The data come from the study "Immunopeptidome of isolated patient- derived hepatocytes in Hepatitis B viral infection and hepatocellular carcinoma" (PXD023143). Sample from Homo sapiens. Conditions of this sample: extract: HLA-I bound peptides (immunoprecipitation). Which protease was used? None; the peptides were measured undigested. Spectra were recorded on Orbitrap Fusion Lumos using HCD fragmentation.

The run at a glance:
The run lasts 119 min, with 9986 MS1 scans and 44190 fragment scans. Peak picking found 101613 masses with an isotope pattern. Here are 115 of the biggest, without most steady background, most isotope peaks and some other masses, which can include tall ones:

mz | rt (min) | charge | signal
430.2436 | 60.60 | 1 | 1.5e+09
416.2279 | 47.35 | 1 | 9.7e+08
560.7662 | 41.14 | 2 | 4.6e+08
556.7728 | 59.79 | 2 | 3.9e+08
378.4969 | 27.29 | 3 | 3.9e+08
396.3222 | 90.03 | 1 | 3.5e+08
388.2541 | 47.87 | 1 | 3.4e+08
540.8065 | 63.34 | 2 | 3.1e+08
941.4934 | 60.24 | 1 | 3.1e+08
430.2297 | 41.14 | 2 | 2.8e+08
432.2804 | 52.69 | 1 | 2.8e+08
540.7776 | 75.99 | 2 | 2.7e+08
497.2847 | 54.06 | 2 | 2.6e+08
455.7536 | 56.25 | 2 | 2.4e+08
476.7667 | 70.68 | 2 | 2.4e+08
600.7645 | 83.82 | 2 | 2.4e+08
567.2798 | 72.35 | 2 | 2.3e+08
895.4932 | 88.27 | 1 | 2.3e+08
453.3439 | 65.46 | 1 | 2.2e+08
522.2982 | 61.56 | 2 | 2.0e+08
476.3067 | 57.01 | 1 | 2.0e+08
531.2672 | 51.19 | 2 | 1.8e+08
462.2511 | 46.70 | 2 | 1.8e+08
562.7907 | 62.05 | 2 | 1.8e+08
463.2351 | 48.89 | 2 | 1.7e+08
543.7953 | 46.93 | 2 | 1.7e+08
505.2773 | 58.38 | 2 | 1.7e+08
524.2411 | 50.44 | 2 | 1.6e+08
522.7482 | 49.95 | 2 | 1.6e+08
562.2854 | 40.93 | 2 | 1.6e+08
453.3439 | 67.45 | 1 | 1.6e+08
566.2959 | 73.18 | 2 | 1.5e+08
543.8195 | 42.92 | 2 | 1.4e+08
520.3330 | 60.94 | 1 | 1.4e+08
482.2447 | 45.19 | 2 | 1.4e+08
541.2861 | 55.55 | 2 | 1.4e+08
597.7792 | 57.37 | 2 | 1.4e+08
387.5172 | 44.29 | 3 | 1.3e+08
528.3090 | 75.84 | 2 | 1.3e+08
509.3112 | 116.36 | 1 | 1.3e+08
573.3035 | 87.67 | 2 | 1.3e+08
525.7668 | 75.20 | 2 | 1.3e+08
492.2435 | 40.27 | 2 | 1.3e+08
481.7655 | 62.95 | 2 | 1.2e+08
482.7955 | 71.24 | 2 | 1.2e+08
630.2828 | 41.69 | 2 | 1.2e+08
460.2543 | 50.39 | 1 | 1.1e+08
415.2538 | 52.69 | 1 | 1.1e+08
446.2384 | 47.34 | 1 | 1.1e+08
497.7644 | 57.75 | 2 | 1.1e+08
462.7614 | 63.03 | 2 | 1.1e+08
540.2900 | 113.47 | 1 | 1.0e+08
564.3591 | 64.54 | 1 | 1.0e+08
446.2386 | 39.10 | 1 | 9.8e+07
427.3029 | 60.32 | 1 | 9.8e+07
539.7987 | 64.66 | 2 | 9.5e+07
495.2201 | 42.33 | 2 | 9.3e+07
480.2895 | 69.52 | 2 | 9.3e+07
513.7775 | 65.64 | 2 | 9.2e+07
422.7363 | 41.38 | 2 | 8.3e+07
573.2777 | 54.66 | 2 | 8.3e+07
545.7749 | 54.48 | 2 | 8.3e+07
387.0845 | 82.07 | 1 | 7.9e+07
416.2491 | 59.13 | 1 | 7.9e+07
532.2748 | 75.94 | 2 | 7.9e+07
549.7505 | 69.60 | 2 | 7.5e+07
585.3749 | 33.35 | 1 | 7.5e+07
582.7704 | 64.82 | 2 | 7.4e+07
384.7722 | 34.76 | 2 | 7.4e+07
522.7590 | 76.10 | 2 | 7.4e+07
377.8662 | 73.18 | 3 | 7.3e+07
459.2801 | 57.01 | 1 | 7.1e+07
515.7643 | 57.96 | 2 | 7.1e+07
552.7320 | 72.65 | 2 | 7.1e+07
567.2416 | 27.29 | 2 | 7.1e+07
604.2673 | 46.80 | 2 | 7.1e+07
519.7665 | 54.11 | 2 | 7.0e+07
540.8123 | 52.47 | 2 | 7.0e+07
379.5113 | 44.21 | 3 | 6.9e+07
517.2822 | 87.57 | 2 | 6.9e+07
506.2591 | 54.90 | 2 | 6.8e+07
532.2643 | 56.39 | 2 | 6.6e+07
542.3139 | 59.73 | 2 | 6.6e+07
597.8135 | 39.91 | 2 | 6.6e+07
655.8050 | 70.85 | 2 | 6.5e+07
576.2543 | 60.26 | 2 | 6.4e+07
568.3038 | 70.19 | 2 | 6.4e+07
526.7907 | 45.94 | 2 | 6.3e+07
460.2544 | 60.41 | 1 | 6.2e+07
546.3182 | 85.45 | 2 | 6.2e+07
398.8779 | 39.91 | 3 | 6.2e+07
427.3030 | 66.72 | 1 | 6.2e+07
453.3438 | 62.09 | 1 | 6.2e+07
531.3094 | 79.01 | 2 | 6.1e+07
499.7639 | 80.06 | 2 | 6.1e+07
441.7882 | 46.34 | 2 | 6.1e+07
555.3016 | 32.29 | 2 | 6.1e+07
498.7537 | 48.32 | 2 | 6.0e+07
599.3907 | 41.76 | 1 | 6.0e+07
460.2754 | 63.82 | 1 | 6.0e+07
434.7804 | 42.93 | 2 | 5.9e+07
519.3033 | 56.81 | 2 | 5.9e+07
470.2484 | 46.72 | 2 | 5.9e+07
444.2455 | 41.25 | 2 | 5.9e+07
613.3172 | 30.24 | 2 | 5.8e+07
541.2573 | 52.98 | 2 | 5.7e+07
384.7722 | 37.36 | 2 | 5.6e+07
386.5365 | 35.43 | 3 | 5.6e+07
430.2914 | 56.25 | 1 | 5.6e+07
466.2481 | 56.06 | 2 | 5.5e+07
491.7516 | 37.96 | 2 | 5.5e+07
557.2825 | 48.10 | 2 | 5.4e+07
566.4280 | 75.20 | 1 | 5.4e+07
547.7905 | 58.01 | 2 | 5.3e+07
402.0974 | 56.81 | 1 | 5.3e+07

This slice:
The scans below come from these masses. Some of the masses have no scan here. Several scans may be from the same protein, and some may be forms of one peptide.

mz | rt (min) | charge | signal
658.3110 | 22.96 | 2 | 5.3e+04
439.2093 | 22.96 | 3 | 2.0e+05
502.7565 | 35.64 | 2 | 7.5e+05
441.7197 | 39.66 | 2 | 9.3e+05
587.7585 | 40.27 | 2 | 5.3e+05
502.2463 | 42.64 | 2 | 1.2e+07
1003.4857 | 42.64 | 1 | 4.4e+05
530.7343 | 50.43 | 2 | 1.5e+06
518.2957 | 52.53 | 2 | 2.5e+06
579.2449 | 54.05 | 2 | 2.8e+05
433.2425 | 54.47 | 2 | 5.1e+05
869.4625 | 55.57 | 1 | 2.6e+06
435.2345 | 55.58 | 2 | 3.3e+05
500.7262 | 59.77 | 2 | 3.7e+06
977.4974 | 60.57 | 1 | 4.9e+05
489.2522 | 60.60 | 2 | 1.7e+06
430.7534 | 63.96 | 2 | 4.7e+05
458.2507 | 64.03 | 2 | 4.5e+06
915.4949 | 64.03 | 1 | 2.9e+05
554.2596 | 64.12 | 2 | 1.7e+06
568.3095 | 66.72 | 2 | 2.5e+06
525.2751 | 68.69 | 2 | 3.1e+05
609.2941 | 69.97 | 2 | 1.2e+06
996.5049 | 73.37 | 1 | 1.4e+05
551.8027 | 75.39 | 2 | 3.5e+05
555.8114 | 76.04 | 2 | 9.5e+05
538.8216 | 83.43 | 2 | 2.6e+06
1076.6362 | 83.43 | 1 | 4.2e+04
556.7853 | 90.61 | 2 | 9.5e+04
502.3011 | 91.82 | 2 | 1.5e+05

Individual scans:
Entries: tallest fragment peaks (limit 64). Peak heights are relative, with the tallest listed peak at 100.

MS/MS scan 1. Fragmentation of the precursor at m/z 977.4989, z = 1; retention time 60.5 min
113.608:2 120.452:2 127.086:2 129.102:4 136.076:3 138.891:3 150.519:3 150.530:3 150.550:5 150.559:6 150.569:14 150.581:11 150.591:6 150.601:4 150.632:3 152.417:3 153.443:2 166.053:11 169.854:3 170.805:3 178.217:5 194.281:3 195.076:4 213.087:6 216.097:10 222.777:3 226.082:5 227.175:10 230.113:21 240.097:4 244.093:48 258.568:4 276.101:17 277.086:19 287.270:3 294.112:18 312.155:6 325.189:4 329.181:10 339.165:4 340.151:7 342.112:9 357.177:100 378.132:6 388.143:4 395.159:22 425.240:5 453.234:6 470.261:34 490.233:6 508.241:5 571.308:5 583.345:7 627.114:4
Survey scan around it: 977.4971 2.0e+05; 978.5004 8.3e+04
What each peak is: b3 (357.177) | b2 (244.093) | b4 (470.261) | y3 (395.159) | y2-CH4SO (230.113) | y2 (294.112) | y2-H2O (276.101) | y1 (166.053) | a2 (216.097) | int LL (227.175) | a3 (329.181) | b5 (583.345) | b4-NH3 (453.234) | y4-H2O (490.233) | y4 (508.241)
Interpretation: NELLLTQM(ox) 99%

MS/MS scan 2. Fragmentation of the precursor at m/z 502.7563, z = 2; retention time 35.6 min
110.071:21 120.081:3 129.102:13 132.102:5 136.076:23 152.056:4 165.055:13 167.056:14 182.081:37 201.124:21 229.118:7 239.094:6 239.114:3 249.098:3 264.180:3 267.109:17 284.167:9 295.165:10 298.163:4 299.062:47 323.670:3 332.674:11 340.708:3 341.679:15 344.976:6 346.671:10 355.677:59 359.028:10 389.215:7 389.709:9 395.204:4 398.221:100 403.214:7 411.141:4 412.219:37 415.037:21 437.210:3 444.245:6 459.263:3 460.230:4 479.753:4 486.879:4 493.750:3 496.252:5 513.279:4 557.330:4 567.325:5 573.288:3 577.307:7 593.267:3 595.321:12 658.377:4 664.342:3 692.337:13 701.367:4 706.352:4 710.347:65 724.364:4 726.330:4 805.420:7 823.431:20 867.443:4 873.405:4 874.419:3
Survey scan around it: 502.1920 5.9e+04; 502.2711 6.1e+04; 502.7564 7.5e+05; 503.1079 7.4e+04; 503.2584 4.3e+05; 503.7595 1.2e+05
What each peak is: b6 (710.347) | b6++ (355.677) | y1 (182.081) | b7++ (412.219) | imm. Y (136.076) | imm. H (110.071) | int TV (201.124) | b7 (823.431) | b2 (267.109) | b6-H2O (692.337) | b5 (595.321) | y2 (295.165) | b6-H2O++ (346.671) | int DI (229.118) | b7-H2O++ (403.214) | b5-H2O (577.307) | b7-H2O (805.420) | int KTVD (444.245) | a5 (567.325) | b4 (496.252) | b3 (395.204) | y7 (867.443) | b5++ (298.163) | b2-H2O (249.098) | a2 (239.114) | precursor-H2O++ (493.750)
Interpretation: HEKTVDIY 99%

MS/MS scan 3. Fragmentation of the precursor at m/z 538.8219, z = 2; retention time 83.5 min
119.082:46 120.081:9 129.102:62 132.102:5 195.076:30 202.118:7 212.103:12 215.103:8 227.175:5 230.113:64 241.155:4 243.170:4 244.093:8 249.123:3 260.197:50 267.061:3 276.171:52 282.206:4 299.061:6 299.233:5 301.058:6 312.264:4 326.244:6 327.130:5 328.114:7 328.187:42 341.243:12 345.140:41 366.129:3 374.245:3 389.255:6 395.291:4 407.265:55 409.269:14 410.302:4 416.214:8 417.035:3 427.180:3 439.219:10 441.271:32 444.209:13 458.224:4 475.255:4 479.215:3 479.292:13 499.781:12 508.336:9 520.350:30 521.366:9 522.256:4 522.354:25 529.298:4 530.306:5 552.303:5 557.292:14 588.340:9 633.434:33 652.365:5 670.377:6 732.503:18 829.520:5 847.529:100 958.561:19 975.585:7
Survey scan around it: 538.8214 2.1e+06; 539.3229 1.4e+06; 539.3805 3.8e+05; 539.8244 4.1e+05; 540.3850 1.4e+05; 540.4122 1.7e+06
What each peak is: y7 (847.529) | b2 (230.113) | y3 (407.265) | int FK (276.171) | y2 (260.197) | int DVL (328.187) | b3 (345.140) | y5 (633.434) | int DVLI (441.271) | y4 (520.350) | y8-NH3 (958.561) | y6 (732.503) | b5 (557.292) | b4 (444.209) | y8-H2O++ (479.292) | b2-H2O (212.103) | imm. F (120.081) | a4 (416.214) | int QD (244.093) | int DV (215.103) | a2 (202.118) | b3-NH3 (328.114) | y8 (975.585) | b6 (670.377) | y3-H2O (389.255) | int VLI (326.244) | int LI (227.175) | b3-H2O (327.130) | precursor-NH3++ (530.306) | y7-H2O (829.520) | b6-H2O (652.365) | y1 (132.102) | a5 (529.298) | y2-NH3 (243.170) | b4-NH3 (427.180) | int LIF (374.245)
Interpretation: TQDVLIFKL 99%

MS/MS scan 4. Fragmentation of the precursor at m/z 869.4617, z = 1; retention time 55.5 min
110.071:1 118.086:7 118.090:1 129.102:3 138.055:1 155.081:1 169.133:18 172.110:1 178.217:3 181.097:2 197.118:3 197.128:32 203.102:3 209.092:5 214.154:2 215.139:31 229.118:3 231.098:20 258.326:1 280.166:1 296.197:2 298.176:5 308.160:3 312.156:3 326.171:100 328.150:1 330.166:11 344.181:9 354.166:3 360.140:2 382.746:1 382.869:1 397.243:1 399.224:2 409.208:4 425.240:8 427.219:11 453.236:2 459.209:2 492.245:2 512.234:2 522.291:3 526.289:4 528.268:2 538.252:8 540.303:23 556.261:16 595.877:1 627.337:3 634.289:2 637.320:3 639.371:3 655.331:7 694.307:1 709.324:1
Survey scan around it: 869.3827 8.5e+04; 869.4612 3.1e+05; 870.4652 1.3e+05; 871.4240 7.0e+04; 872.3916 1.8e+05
What each peak is: y3-H2O (326.171) | y2-H2O (197.128) | y2 (215.139) | y5 (540.303) | b2 (231.098) | b3 (330.166) | b4 (427.219) | y3 (344.181) | y4-H2O (425.240) | b6 (655.331) | y1 (118.086) | b4-H2O (409.208) | b5 (526.289) | a6 (627.337) | y5-H2O (522.291) | a2 (203.102) | b6-H2O (637.320) | y6 (639.371) | a4 (399.224) | int VPV (296.197)
Interpretation: TEVPVEPV 99%

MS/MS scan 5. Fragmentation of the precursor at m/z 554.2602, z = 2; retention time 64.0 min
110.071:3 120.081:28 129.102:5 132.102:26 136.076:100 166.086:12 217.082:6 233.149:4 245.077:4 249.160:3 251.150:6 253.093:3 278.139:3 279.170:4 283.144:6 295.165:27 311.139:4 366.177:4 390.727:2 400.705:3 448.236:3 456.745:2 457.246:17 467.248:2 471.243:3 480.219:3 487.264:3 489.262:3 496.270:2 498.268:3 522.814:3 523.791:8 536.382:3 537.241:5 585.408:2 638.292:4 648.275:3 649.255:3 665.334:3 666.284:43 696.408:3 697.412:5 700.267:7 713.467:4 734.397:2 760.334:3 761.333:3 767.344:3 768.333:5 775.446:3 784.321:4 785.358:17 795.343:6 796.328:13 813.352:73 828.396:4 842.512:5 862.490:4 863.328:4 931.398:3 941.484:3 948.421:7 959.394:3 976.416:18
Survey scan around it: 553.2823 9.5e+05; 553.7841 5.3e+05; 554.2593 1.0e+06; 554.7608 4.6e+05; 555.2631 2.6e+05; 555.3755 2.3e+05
What each peak is: imm. Y (136.076) | b7 (813.352) | b6 (666.284) | imm. F (120.081) | y2 (295.165) | y1 (132.102) | b8 (976.416) | a7 (785.358) | b7-NH3 (796.328) | a8 (948.421) | b2 (251.150) | int FY-CO (283.144) | b7-H2O (795.343) | b5 (537.241) | b3 (366.177) | int FY (311.139) | a6 (638.292) | b8-NH3 (959.394) | imm. H (110.071) | int HD (253.093) | b6-NH3 (649.255) | b4 (480.219) | b6-H2O (648.275)
Interpretation: IHDNGEFYL 99%

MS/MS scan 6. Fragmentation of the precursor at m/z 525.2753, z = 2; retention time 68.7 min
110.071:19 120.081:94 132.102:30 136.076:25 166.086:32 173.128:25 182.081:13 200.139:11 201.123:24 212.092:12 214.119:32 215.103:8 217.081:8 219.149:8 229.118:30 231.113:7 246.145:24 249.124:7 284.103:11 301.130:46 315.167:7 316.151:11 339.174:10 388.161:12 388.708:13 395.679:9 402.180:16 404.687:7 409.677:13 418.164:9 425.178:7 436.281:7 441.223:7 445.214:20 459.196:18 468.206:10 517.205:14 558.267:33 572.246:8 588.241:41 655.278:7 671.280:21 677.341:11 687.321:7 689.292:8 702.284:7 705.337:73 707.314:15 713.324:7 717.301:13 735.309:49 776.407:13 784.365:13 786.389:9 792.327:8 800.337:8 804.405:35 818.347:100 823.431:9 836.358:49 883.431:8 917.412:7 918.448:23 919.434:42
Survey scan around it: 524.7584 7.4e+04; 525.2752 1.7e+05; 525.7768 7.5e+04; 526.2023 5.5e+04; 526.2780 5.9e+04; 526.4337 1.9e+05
What each peak is: imm. F (120.081) | b6 (705.337) | b7 (804.405) | b5 (558.267) | y2-NH3 (229.118) | y1 (132.102) | imm. Y (136.076) | y2 (246.145) | b8 (918.448) | imm. H (110.071) | b4 (459.196) | b3 (402.180) | a7 (776.407) | a6 (677.341) | b7-H2O (786.389) | b6-H2O (687.321) | int HGVF (441.223)
Interpretation: TYHGVFVNI 99%

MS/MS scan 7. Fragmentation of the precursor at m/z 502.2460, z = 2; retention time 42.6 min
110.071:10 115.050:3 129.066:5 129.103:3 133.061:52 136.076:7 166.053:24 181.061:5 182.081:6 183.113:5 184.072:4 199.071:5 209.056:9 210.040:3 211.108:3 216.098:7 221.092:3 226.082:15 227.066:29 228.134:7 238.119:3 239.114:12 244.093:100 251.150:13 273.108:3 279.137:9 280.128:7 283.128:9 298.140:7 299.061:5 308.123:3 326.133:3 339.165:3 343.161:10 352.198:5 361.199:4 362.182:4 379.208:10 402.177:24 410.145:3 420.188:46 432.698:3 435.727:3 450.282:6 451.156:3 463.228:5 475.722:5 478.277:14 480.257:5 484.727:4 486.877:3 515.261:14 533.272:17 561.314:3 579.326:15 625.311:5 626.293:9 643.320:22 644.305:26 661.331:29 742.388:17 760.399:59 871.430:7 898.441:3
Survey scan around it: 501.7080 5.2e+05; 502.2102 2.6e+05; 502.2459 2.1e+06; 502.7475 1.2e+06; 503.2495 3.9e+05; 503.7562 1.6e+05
What each peak is: b2 (244.093) | y6 (760.399) | y3 (420.188) | y5 (661.331) | b2-NH3 (227.066) | y5-NH3 (644.305) | y3-H2O (402.177) | y5-H2O (643.320) | y4 (533.272) | y6-H2O (742.388) | b2-H2O (226.082) | int VQIH (478.277) | y4-H2O (515.261) | int IH (251.150) | int HT (239.114) | imm. H (110.071) | int QIH (379.208) | b3 (343.161) | y2 (283.128) | imm. Y (136.076) | a2 (216.098) | int QV (228.134) | y7-NH3 (871.430) | y1 (182.081) | int IHT (352.198) | int QIHT (480.257) | y7-H2O++ (435.727) | b3-NH3 (326.133)
Interpretation: DQVQIHTY 99%

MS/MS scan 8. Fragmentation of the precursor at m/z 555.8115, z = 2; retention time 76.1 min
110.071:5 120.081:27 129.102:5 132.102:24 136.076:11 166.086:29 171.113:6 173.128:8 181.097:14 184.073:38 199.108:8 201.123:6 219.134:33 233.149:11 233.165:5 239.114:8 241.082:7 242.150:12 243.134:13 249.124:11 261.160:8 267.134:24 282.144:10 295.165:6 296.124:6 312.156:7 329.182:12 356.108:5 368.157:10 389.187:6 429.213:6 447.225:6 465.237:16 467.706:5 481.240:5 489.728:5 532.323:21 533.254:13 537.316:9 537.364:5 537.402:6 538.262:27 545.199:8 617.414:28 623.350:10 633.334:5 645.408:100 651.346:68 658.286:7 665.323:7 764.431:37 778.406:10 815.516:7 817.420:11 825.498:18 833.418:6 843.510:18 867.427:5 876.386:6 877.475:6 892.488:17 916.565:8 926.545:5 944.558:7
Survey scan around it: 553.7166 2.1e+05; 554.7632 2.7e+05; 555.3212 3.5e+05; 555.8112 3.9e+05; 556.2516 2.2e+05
What each peak is: b6 (651.346) | b7 (764.431) | y2 (219.134) | b5 (538.262) | y1 (132.102) | b8 (892.488) | y3-H2O (329.182) | b3 (368.157) | a6 (623.350) | b2 (239.114) | y2-H2O (201.123) | b4 (481.240) | b6-H2O (633.334) | imm. H (110.071)
Interpretation: THELGILQSL 99%
Another precursor seems to contribute: RYVIIPTTF, 2+, precursor 555.32. Ions: y1 (166.086) | y2 (267.134) | y4 (465.237) | b4 (532.323) | b5 (645.408) | b7 (843.510) | b8 (944.558)

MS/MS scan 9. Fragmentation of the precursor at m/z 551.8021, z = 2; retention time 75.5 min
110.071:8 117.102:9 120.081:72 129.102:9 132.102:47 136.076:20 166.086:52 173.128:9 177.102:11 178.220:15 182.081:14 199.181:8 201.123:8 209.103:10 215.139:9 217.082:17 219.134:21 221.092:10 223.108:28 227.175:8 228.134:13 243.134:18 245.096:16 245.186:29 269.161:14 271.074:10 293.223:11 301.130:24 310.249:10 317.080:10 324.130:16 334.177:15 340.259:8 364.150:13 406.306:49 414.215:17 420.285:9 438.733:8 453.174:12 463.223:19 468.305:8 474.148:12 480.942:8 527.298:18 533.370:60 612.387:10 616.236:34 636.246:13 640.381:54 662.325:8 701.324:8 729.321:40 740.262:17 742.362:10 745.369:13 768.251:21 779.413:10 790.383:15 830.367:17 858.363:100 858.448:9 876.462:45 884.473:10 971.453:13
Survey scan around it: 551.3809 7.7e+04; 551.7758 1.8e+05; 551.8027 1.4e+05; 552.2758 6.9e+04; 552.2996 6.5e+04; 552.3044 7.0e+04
What each peak is: b5 (640.381) | y1 (132.102) | b2 (301.130) | y2 (219.134) | imm. Y (136.076) | y4 (463.223) | b4 (527.298) | b3 (414.215) | a5 (612.387) | b7 (884.473) | y2-H2O (201.123) | imm. H (110.071)
Interpretation: YHILLPM(ox)SL 99%

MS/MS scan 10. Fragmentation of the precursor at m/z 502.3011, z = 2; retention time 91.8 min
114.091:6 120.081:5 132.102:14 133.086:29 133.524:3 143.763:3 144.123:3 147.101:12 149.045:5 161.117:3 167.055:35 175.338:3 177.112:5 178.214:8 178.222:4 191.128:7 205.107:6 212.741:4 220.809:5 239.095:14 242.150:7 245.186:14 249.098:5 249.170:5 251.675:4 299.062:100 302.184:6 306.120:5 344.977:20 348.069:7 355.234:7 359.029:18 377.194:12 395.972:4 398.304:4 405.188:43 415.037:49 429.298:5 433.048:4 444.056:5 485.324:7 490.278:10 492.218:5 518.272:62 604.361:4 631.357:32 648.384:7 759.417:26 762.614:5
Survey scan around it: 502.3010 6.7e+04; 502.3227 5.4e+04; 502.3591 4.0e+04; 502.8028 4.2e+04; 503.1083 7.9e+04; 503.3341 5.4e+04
What each peak is: b5 (518.272) | b4 (405.188) | b6 (631.357) | b7 (759.417) | y2 (245.186) | y1 (132.102) | a4 (377.194) | a5 (490.278) | y3-H2O (355.234) | y1-H2O (114.091) | b3 (306.120) | b2 (249.098)
Interpretation: (pyro)-QHGVIIQLL 99%

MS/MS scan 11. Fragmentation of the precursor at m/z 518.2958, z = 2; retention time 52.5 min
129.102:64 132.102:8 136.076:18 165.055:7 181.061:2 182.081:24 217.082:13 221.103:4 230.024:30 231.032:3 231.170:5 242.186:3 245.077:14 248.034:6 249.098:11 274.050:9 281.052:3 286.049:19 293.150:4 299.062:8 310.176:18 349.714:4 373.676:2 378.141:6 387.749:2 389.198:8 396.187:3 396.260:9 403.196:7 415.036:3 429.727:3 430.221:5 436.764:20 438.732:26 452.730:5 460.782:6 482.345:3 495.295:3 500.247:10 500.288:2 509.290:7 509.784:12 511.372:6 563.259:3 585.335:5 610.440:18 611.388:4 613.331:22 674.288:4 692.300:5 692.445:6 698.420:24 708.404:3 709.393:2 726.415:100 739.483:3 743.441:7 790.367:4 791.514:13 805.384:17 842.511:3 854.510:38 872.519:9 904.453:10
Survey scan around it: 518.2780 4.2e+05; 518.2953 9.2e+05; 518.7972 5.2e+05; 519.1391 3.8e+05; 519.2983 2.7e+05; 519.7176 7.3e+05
What each peak is: b6 (726.415) | b7 (854.510) | a6 (698.420) | y1 (182.081) | b5 (613.331) | imm. Y (136.076) | y2 (310.176) | b2 (245.077) | a2 (217.082) | y6 (791.514) | precursor-NH3++ (509.784) | b4 (500.247) | y6++ (396.260) | precursor-H2O++ (509.290) | y5 (692.445) | int RLLK (511.372) | y7++ (460.782) | a5 (585.335) | y2-NH3 (293.150) | int VRLL (482.345) | int LK (242.186) | b6-H2O (708.404) | b6-NH3 (709.393) | y6-NH3++ (387.749)
Interpretation: DEVRLLKY 99%

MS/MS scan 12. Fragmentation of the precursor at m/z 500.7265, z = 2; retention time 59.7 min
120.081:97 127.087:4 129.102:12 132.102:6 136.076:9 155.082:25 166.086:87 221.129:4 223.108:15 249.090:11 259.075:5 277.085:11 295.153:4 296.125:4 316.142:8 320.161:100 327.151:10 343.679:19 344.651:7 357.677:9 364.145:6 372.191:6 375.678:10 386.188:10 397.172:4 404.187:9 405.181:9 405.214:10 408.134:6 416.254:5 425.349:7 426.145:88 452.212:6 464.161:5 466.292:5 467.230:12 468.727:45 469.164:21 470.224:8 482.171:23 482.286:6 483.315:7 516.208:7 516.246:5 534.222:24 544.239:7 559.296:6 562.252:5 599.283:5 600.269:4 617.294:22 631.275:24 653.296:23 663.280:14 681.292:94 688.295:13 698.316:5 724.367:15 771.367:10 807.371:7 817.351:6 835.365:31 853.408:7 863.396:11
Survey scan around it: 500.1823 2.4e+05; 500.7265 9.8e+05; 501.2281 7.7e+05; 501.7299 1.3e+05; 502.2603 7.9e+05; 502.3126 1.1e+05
What each peak is: y3 (320.161) | imm. F (120.081) | b5 (681.292) | y1 (166.086) | precursor-CH4SO++ (468.727) | b7 (835.365) | int PG (155.082) | b4 (534.222) | a5 (653.296) | b5-CH4SO (617.294) | y2 (223.108) | y6 (724.367) | b5-H2O (663.280) | y4 (467.230) | a2 (249.090) | b2 (277.085) | b7-CH4SO (771.367) | int KEF (405.214) | b3 (405.181) | b4-CH4SO (470.224) | b4-H2O (516.208) | a7 (807.371) | y7 (853.408) | b7-H2O (817.351) | b2-H2O (259.075) | int PG-CO (127.087)
Interpretation: M(ox)EKEFPGF 99%

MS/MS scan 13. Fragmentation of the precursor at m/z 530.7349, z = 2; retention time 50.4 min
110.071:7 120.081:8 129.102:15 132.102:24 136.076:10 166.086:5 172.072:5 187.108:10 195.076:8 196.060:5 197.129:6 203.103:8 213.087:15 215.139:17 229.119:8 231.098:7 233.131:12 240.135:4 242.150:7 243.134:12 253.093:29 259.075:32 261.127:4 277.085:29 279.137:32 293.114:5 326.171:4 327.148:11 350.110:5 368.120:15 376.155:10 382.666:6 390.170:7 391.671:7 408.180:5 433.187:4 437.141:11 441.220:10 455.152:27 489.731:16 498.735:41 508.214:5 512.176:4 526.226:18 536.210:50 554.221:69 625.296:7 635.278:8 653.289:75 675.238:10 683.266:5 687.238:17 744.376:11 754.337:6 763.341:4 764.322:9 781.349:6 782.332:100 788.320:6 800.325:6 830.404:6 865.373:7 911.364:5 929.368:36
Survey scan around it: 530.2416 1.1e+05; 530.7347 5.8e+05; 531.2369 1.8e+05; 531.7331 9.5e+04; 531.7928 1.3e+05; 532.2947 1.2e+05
What each peak is: b7 (782.332) | b6 (653.289) | b5 (554.221) | b5-H2O (536.210) | precursor-CH4SO++ (498.735) | b8 (929.368) | y2 (279.137) | int EM(ox)-H2O (259.075) | int EM(ox) (277.085) | b2 (253.093) | b4 (455.152) | y1 (132.102) | a5 (526.226) | y2-CH4SO (215.139) | b3 (368.120) | b4-H2O (437.141) | b6++ (327.148) | y7-CH4SO (744.376) | int VEM(ox) (376.155) | int SV (187.108) | b7-H2O (764.322) | b6-H2O (635.278) | int VE (229.119) | y3-H2O (390.170) | imm. H (110.071) | b8-CH4SO (865.373) | a6 (625.296) | b7++ (391.671) | a7 (754.337) | b7-H2O++ (382.666) | b8-H2O (911.364) | b3-H2O (350.110) | y3 (408.180) | y2-H2O (261.127)
Interpretation: DHDSVVEM(ox)I 99%

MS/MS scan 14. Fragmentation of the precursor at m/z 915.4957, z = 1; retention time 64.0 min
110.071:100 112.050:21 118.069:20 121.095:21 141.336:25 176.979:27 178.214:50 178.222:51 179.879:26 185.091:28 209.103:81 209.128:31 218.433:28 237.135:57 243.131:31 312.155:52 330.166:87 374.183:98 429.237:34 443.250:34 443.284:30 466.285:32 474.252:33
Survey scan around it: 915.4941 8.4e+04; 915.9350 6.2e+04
What each peak is: imm. H (110.071) | y3 (374.183) | b3 (330.166) | int ESIV (429.237) | b4 (443.250) | b2 (243.131)
Interpretation: IESIVHAF 98%

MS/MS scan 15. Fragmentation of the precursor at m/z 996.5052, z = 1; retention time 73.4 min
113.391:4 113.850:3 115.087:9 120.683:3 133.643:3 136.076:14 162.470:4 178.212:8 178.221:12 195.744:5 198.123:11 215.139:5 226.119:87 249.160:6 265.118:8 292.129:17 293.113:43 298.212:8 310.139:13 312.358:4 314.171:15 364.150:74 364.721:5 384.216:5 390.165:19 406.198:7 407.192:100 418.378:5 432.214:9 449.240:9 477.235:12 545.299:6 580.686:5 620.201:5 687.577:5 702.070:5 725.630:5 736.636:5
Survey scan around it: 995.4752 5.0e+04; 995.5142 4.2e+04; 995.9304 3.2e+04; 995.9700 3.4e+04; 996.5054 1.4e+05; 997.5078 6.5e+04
What each peak is: y3 (407.192) | int PQ (226.119) | b3 (364.150) | b2 (293.113) | y2-H2O (292.129) | int EAL (314.171) | imm. Y (136.076) | y2 (310.139) | b4 (477.235) | int PQ-CO (198.123) | a4 (449.240) | int ALL (298.212) | a2 (265.118)
Interpretation: YEALLPQY 99%

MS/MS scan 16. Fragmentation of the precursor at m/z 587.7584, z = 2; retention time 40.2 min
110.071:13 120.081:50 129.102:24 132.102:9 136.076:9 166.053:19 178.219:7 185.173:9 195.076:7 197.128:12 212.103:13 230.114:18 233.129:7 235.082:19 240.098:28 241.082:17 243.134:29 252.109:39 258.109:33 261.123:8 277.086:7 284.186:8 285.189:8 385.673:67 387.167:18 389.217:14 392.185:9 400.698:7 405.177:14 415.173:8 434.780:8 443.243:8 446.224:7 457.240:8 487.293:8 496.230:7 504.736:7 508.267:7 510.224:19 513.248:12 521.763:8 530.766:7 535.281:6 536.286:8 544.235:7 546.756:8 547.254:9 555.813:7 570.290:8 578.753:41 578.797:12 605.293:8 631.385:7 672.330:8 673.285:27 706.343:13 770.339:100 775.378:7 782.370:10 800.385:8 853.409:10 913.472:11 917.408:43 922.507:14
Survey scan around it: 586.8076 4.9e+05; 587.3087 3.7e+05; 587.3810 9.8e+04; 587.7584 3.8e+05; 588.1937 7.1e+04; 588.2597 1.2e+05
What each peak is: y6 (770.339) | y6++ (385.673) | imm. F (120.081) | y7 (917.408) | precursor-H2O++ (578.753) | b2 (258.109) | b2-H2O (240.098) | y5 (673.285) | y1 (166.053) | y4 (510.224) | b3-H2O (387.167) | a2 (230.114) | b2-NH3 (241.082) | int PYK (389.217) | b3 (405.177) | y6-CH4SO (706.343) | y7-CH4SO (853.409) | imm. Y (136.076) | int FPYK (536.286) | int PYKSE (605.293) | int PY (261.123) | int PY-CO (233.129) | b8-H2O++ (496.230) | y2-H2O (277.086) | b6-H2O (775.378) | y4-CH4SO (446.224)
Interpretation: QEFPYKSEM(ox) 99%

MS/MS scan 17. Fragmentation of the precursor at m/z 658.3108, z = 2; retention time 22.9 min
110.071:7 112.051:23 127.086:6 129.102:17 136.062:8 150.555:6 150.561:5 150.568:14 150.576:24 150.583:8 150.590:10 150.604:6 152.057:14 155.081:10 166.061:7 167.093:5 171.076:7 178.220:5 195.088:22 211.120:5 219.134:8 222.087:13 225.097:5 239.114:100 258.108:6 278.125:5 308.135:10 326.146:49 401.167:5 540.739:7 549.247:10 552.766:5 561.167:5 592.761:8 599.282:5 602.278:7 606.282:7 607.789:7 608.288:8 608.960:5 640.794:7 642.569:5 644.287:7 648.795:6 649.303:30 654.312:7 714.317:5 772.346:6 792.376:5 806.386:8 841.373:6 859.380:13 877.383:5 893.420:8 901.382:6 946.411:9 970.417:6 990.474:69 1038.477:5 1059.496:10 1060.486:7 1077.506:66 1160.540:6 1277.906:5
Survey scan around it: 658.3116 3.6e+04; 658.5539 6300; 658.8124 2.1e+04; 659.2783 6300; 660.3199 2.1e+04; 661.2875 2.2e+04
What each peak is: b2 (239.114) | y9 (990.474) | y10 (1077.506) | b3 (326.146) | precursor-H2O++ (649.303) | y10-H2O (1059.496) | b3-H2O (308.135) | b10++ (549.247) | y7 (806.386) | y2 (219.134) | b11++ (592.761) | y11++ isotope (608.288) | y8 (893.420) | y11++ (607.789) | int PSSKDE (644.287) | y10-NH3 (1060.486) | imm. H (110.071) | int EQ (258.108) | a2 (211.120) | int HS (225.097)
Interpretation: THSPSSKDEQSI 99%

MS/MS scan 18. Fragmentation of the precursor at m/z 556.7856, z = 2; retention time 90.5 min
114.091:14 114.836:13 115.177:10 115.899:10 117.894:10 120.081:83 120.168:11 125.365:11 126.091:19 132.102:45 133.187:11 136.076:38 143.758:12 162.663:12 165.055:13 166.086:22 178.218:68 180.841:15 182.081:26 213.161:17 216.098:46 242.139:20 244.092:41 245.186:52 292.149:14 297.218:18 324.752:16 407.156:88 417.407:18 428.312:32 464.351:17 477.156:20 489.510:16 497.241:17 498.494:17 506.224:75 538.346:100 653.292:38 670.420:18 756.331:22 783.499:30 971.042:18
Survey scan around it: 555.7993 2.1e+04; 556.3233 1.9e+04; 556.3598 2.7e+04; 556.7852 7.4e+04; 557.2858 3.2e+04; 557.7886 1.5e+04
What each peak is: b3 (407.156) | imm. F (120.081) | b4 (506.224) | y2 (245.186) | a2 (216.098) | y1 (132.102) | b2 (244.092) | imm. Y (136.076) | b5 (653.292) | int YVFS (497.241) | y1-H2O (114.091)
Interpretation: NEYVFSQLL 99%

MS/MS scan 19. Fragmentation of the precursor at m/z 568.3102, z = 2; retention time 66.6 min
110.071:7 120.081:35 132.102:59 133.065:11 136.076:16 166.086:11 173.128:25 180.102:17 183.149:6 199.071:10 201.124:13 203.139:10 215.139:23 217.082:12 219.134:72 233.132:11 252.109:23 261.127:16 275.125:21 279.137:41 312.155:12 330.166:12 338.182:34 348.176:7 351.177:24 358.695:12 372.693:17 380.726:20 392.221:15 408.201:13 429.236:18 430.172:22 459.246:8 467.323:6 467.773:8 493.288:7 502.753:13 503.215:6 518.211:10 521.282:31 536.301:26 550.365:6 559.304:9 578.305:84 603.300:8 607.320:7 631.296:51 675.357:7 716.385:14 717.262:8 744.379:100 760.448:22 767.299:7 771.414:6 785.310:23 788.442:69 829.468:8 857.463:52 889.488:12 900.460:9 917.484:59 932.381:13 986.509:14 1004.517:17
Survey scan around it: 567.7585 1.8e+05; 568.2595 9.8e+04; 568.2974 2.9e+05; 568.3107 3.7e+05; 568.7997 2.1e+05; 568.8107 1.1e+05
What each peak is: b6 (578.305) | y2 (219.134) | b8 (788.442) | y1 (132.102) | b9 (917.484) | b7++ (338.182) | b5 (521.282) | b3 (351.177) | b2 (252.109) | a8 (760.448) | b10 (1004.517) | b10-H2O (986.509) | b4 (408.201) | y2-H2O (201.124) | a9 (889.488) | y3-H2O (330.166) | int ES (217.082) | int ES-H2O (199.071) | precursor-H2O++ (559.304) | b9-NH3 (900.460) | b9++ (459.246) | imm. H (110.071) | y3 (348.176) | b7 (675.357) | a5 (493.288) | b8-NH3 (771.414)
Interpretation: NHVGLGPIESI 99%

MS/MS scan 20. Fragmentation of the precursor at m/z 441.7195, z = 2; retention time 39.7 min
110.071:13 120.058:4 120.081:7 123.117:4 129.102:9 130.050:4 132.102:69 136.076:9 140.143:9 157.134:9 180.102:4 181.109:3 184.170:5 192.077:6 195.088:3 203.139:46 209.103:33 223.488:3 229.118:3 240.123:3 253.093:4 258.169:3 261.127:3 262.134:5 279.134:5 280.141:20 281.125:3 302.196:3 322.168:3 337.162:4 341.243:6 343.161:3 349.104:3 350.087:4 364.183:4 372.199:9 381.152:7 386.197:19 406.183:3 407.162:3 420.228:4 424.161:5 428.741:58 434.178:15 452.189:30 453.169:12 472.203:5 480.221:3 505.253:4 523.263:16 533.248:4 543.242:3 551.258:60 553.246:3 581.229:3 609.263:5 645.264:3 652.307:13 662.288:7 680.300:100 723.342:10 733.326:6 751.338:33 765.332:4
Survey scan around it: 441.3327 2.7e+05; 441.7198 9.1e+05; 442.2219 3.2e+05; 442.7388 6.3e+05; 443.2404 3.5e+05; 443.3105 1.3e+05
What each peak is: b7 (680.300) | y1 (132.102) | b6 (551.258) | y2 (203.139) | b2 (209.103) | b8 (751.338) | b5 (452.189) | b3 (280.141) | a6 (523.263) | b5-H2O (434.178) | a7 (652.307) | imm. H (110.071) | a8 (723.342) | b7-H2O (662.288) | int HAGD (381.152) | b8-H2O (733.326) | b4 (337.162) | b6-H2O (533.248) | int AGDV (343.161) | a2 (181.109) | int VE (229.118)
Interpretation: AHAGDVEAL 99%

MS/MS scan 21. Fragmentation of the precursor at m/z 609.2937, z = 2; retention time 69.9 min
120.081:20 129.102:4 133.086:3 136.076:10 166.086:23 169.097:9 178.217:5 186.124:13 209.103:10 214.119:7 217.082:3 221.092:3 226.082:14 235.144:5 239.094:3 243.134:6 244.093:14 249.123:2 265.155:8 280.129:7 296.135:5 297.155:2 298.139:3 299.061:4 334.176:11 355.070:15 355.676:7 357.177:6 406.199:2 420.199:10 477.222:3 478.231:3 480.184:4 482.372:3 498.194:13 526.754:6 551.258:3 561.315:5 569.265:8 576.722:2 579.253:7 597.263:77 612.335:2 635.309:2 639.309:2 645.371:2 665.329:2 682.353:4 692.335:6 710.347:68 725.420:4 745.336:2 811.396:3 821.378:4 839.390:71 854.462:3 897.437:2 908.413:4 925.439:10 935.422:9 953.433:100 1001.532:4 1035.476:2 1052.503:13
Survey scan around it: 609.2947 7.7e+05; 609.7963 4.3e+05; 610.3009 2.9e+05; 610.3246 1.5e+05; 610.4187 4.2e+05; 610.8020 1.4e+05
What each peak is: b9 (953.433) | b6 (597.263) | b8 (839.390) | b7 (710.347) | y1 (166.086) | imm. F (120.081) | int EN (244.093) | int EN-H2O (226.082) | int NV-CO (186.124) | b5 (498.194) | b10 (1052.503) | b8++ (420.199) | a9 (925.439) | b2 (209.103) | b9-H2O (935.422) | y2 (265.155) | a6 (569.265) | b7++ (355.676) | int NV (214.119) | b6-H2O (579.253) | int LEN (357.177) | b10++ (526.754) | int LE (243.134) | b7-H2O (692.335) | b3 (296.135) | a7 (682.353) | b5-H2O (480.184) | b8-H2O (821.378) | a8 (811.396) | b9++ (477.222) | b10-NH3 (1035.476)
Interpretation: AHSSDVLENVF 99%

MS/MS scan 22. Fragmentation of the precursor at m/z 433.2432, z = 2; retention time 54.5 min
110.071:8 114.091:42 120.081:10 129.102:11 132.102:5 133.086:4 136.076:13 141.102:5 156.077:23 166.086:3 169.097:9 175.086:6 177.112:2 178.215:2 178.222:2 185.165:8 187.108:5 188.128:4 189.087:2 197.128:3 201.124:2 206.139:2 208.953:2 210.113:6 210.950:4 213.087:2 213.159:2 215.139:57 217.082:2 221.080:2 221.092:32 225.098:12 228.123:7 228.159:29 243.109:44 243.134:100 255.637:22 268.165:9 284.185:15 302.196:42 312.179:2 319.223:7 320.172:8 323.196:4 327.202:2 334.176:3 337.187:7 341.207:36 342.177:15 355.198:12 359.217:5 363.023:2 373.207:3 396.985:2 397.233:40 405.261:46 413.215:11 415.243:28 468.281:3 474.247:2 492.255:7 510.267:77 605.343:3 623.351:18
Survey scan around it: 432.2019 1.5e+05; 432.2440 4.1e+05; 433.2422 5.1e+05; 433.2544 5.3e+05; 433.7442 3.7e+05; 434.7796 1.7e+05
What each peak is: b2 (243.134) | y5 (510.267) | a2 (215.139) | y2 (243.109) | y1 (156.077) | y5++ (255.637) | y6 (623.351) | y3 (342.177) | y2-H2O (225.098) | int PAVS (355.198) | y4 (413.215) | int PA (169.097) | int PAV (268.165) | imm. H (110.071) | y5-H2O (492.255) | int VS (187.108) | int PA-CO (141.102) | y6-H2O (605.343) | y6++ (312.179)
Interpretation: LEIPAVSH 99%

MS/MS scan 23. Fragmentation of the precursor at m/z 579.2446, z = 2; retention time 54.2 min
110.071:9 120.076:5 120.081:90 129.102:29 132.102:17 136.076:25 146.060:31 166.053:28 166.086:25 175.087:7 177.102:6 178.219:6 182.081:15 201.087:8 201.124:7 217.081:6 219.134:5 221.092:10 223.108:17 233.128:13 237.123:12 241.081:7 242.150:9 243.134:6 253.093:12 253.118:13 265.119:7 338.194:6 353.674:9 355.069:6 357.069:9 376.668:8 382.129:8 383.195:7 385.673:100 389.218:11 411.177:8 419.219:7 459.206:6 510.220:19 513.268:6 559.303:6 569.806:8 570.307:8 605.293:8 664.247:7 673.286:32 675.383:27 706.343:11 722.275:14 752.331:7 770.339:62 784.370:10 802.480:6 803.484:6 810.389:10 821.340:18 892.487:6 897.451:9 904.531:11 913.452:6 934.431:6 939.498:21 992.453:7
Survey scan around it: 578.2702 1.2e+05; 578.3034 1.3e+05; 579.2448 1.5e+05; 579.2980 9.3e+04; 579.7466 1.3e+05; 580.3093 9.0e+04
Compared with scan 16, this peptide measures about 17.03 Da lighter. Recurring here: scan 16's y1, y4, y5, y6 and y6++. Moved by the same mass: that scan's b2 to 241.081.
What each peak is: y6++ (385.673) | imm. F (120.081) | y6 (770.339) | y5 (673.286) | y1 (166.053) | imm. Y (136.076) | y4 (510.220) | int PYK (389.218) | y6-CH4SO (706.343) | y6-CH4SO++ (353.674) | y3 (382.129) | int PYKSE (605.293) | y6-H2O++ (376.668) | b2 (241.081) | y6-H2O (752.331) | int SE (217.081) | y7++ (459.206)
Interpretation: (pyro)-QEFPYKSEM(ox) 99%

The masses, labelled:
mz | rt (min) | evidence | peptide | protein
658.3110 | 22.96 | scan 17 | THSPSSKDEQSI | PTPRF
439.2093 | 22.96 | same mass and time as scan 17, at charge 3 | THSPSSKDEQSI | PTPRF
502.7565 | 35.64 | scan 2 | HEKTVDIY | PTPRF (or a close relative)
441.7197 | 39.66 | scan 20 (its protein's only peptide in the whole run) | AHAGDVEAL | ASPG (rests on one peptide)
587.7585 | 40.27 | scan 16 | QEFPYKSEM(ox) | AHR
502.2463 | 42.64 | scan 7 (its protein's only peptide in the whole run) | DQVQIHTY | FKBP9 (rests on one peptide)
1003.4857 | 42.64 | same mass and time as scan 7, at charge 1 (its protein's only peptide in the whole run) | DQVQIHTY | FKBP9 (rests on one peptide)
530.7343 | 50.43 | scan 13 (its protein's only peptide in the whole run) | DHDSVVEM(ox)I | PDZK1 (or a close relative) (rests on one peptide)
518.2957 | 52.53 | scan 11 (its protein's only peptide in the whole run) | DEVRLLKY | NUP107 (rests on one peptide)
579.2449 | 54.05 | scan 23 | (pyro)-QEFPYKSEM(ox) | AHR
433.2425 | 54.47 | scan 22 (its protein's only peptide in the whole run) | LEIPAVSH | ZBTB7A (rests on one peptide)
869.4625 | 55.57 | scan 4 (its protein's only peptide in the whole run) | TEVPVEPV | PNN (rests on one peptide)
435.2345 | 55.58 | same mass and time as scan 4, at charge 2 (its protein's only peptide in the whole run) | TEVPVEPV | PNN (rests on one peptide)
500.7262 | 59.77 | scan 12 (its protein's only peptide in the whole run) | M(ox)EKEFPGF | S100A10 (rests on one peptide)
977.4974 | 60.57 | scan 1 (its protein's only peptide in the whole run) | NELLLTQM(ox) | XPO5 (rests on one peptide)
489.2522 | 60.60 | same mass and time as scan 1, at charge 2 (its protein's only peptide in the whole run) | NELLLTQM(ox) | XPO5 (rests on one peptide)
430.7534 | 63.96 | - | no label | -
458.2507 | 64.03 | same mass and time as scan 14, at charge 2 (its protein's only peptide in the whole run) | IESIVHAF | PEX13 (rests on one peptide)
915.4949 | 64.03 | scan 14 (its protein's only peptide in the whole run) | IESIVHAF | PEX13 (rests on one peptide)
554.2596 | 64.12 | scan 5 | IHDNGEFYL | TRIO
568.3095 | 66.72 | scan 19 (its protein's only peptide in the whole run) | NHVGLGPIESI | MED17 (rests on one peptide)
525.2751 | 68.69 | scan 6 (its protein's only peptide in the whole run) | TYHGVFVNI | VPS26C (rests on one peptide)
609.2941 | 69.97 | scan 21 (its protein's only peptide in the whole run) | AHSSDVLENVF | GOLPH3L (rests on one peptide)
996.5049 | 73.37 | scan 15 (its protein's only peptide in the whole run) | YEALLPQY | XYLB (rests on one peptide)
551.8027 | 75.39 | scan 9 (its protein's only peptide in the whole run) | YHILLPM(ox)SL | PITPNM1 (rests on one peptide)
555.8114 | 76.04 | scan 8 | THELGILQSL | TRIO
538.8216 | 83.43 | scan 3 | TQDVLIFKL | GALK2
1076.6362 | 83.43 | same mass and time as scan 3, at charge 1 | TQDVLIFKL | GALK2
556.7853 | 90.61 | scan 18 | NEYVFSQLL | ANKFY1
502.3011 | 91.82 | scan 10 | (pyro)-QHGVIIQLL | ANKFY1

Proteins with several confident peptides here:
- Scans 2 and 17: 2 peptides of Receptor-type tyrosine-protein phosphatase F (PTPRF, P10586). These scans cover residues 1289-1300 and 1570-1577 of its 1907 residues. 1 of the peptides could also come from a close relative.
- Scans 5 and 8: 2 peptides of Triple functional domain protein (TRIO, O75962). These scans cover residues 1154-1162 and 2838-2847 of its 3097 residues.
- Scans 10 and 18: 2 peptides of Rabankyrin-5 (ANKFY1, Q9P2R3). These scans cover residues 379-387 and 814-822 of its 1169 residues.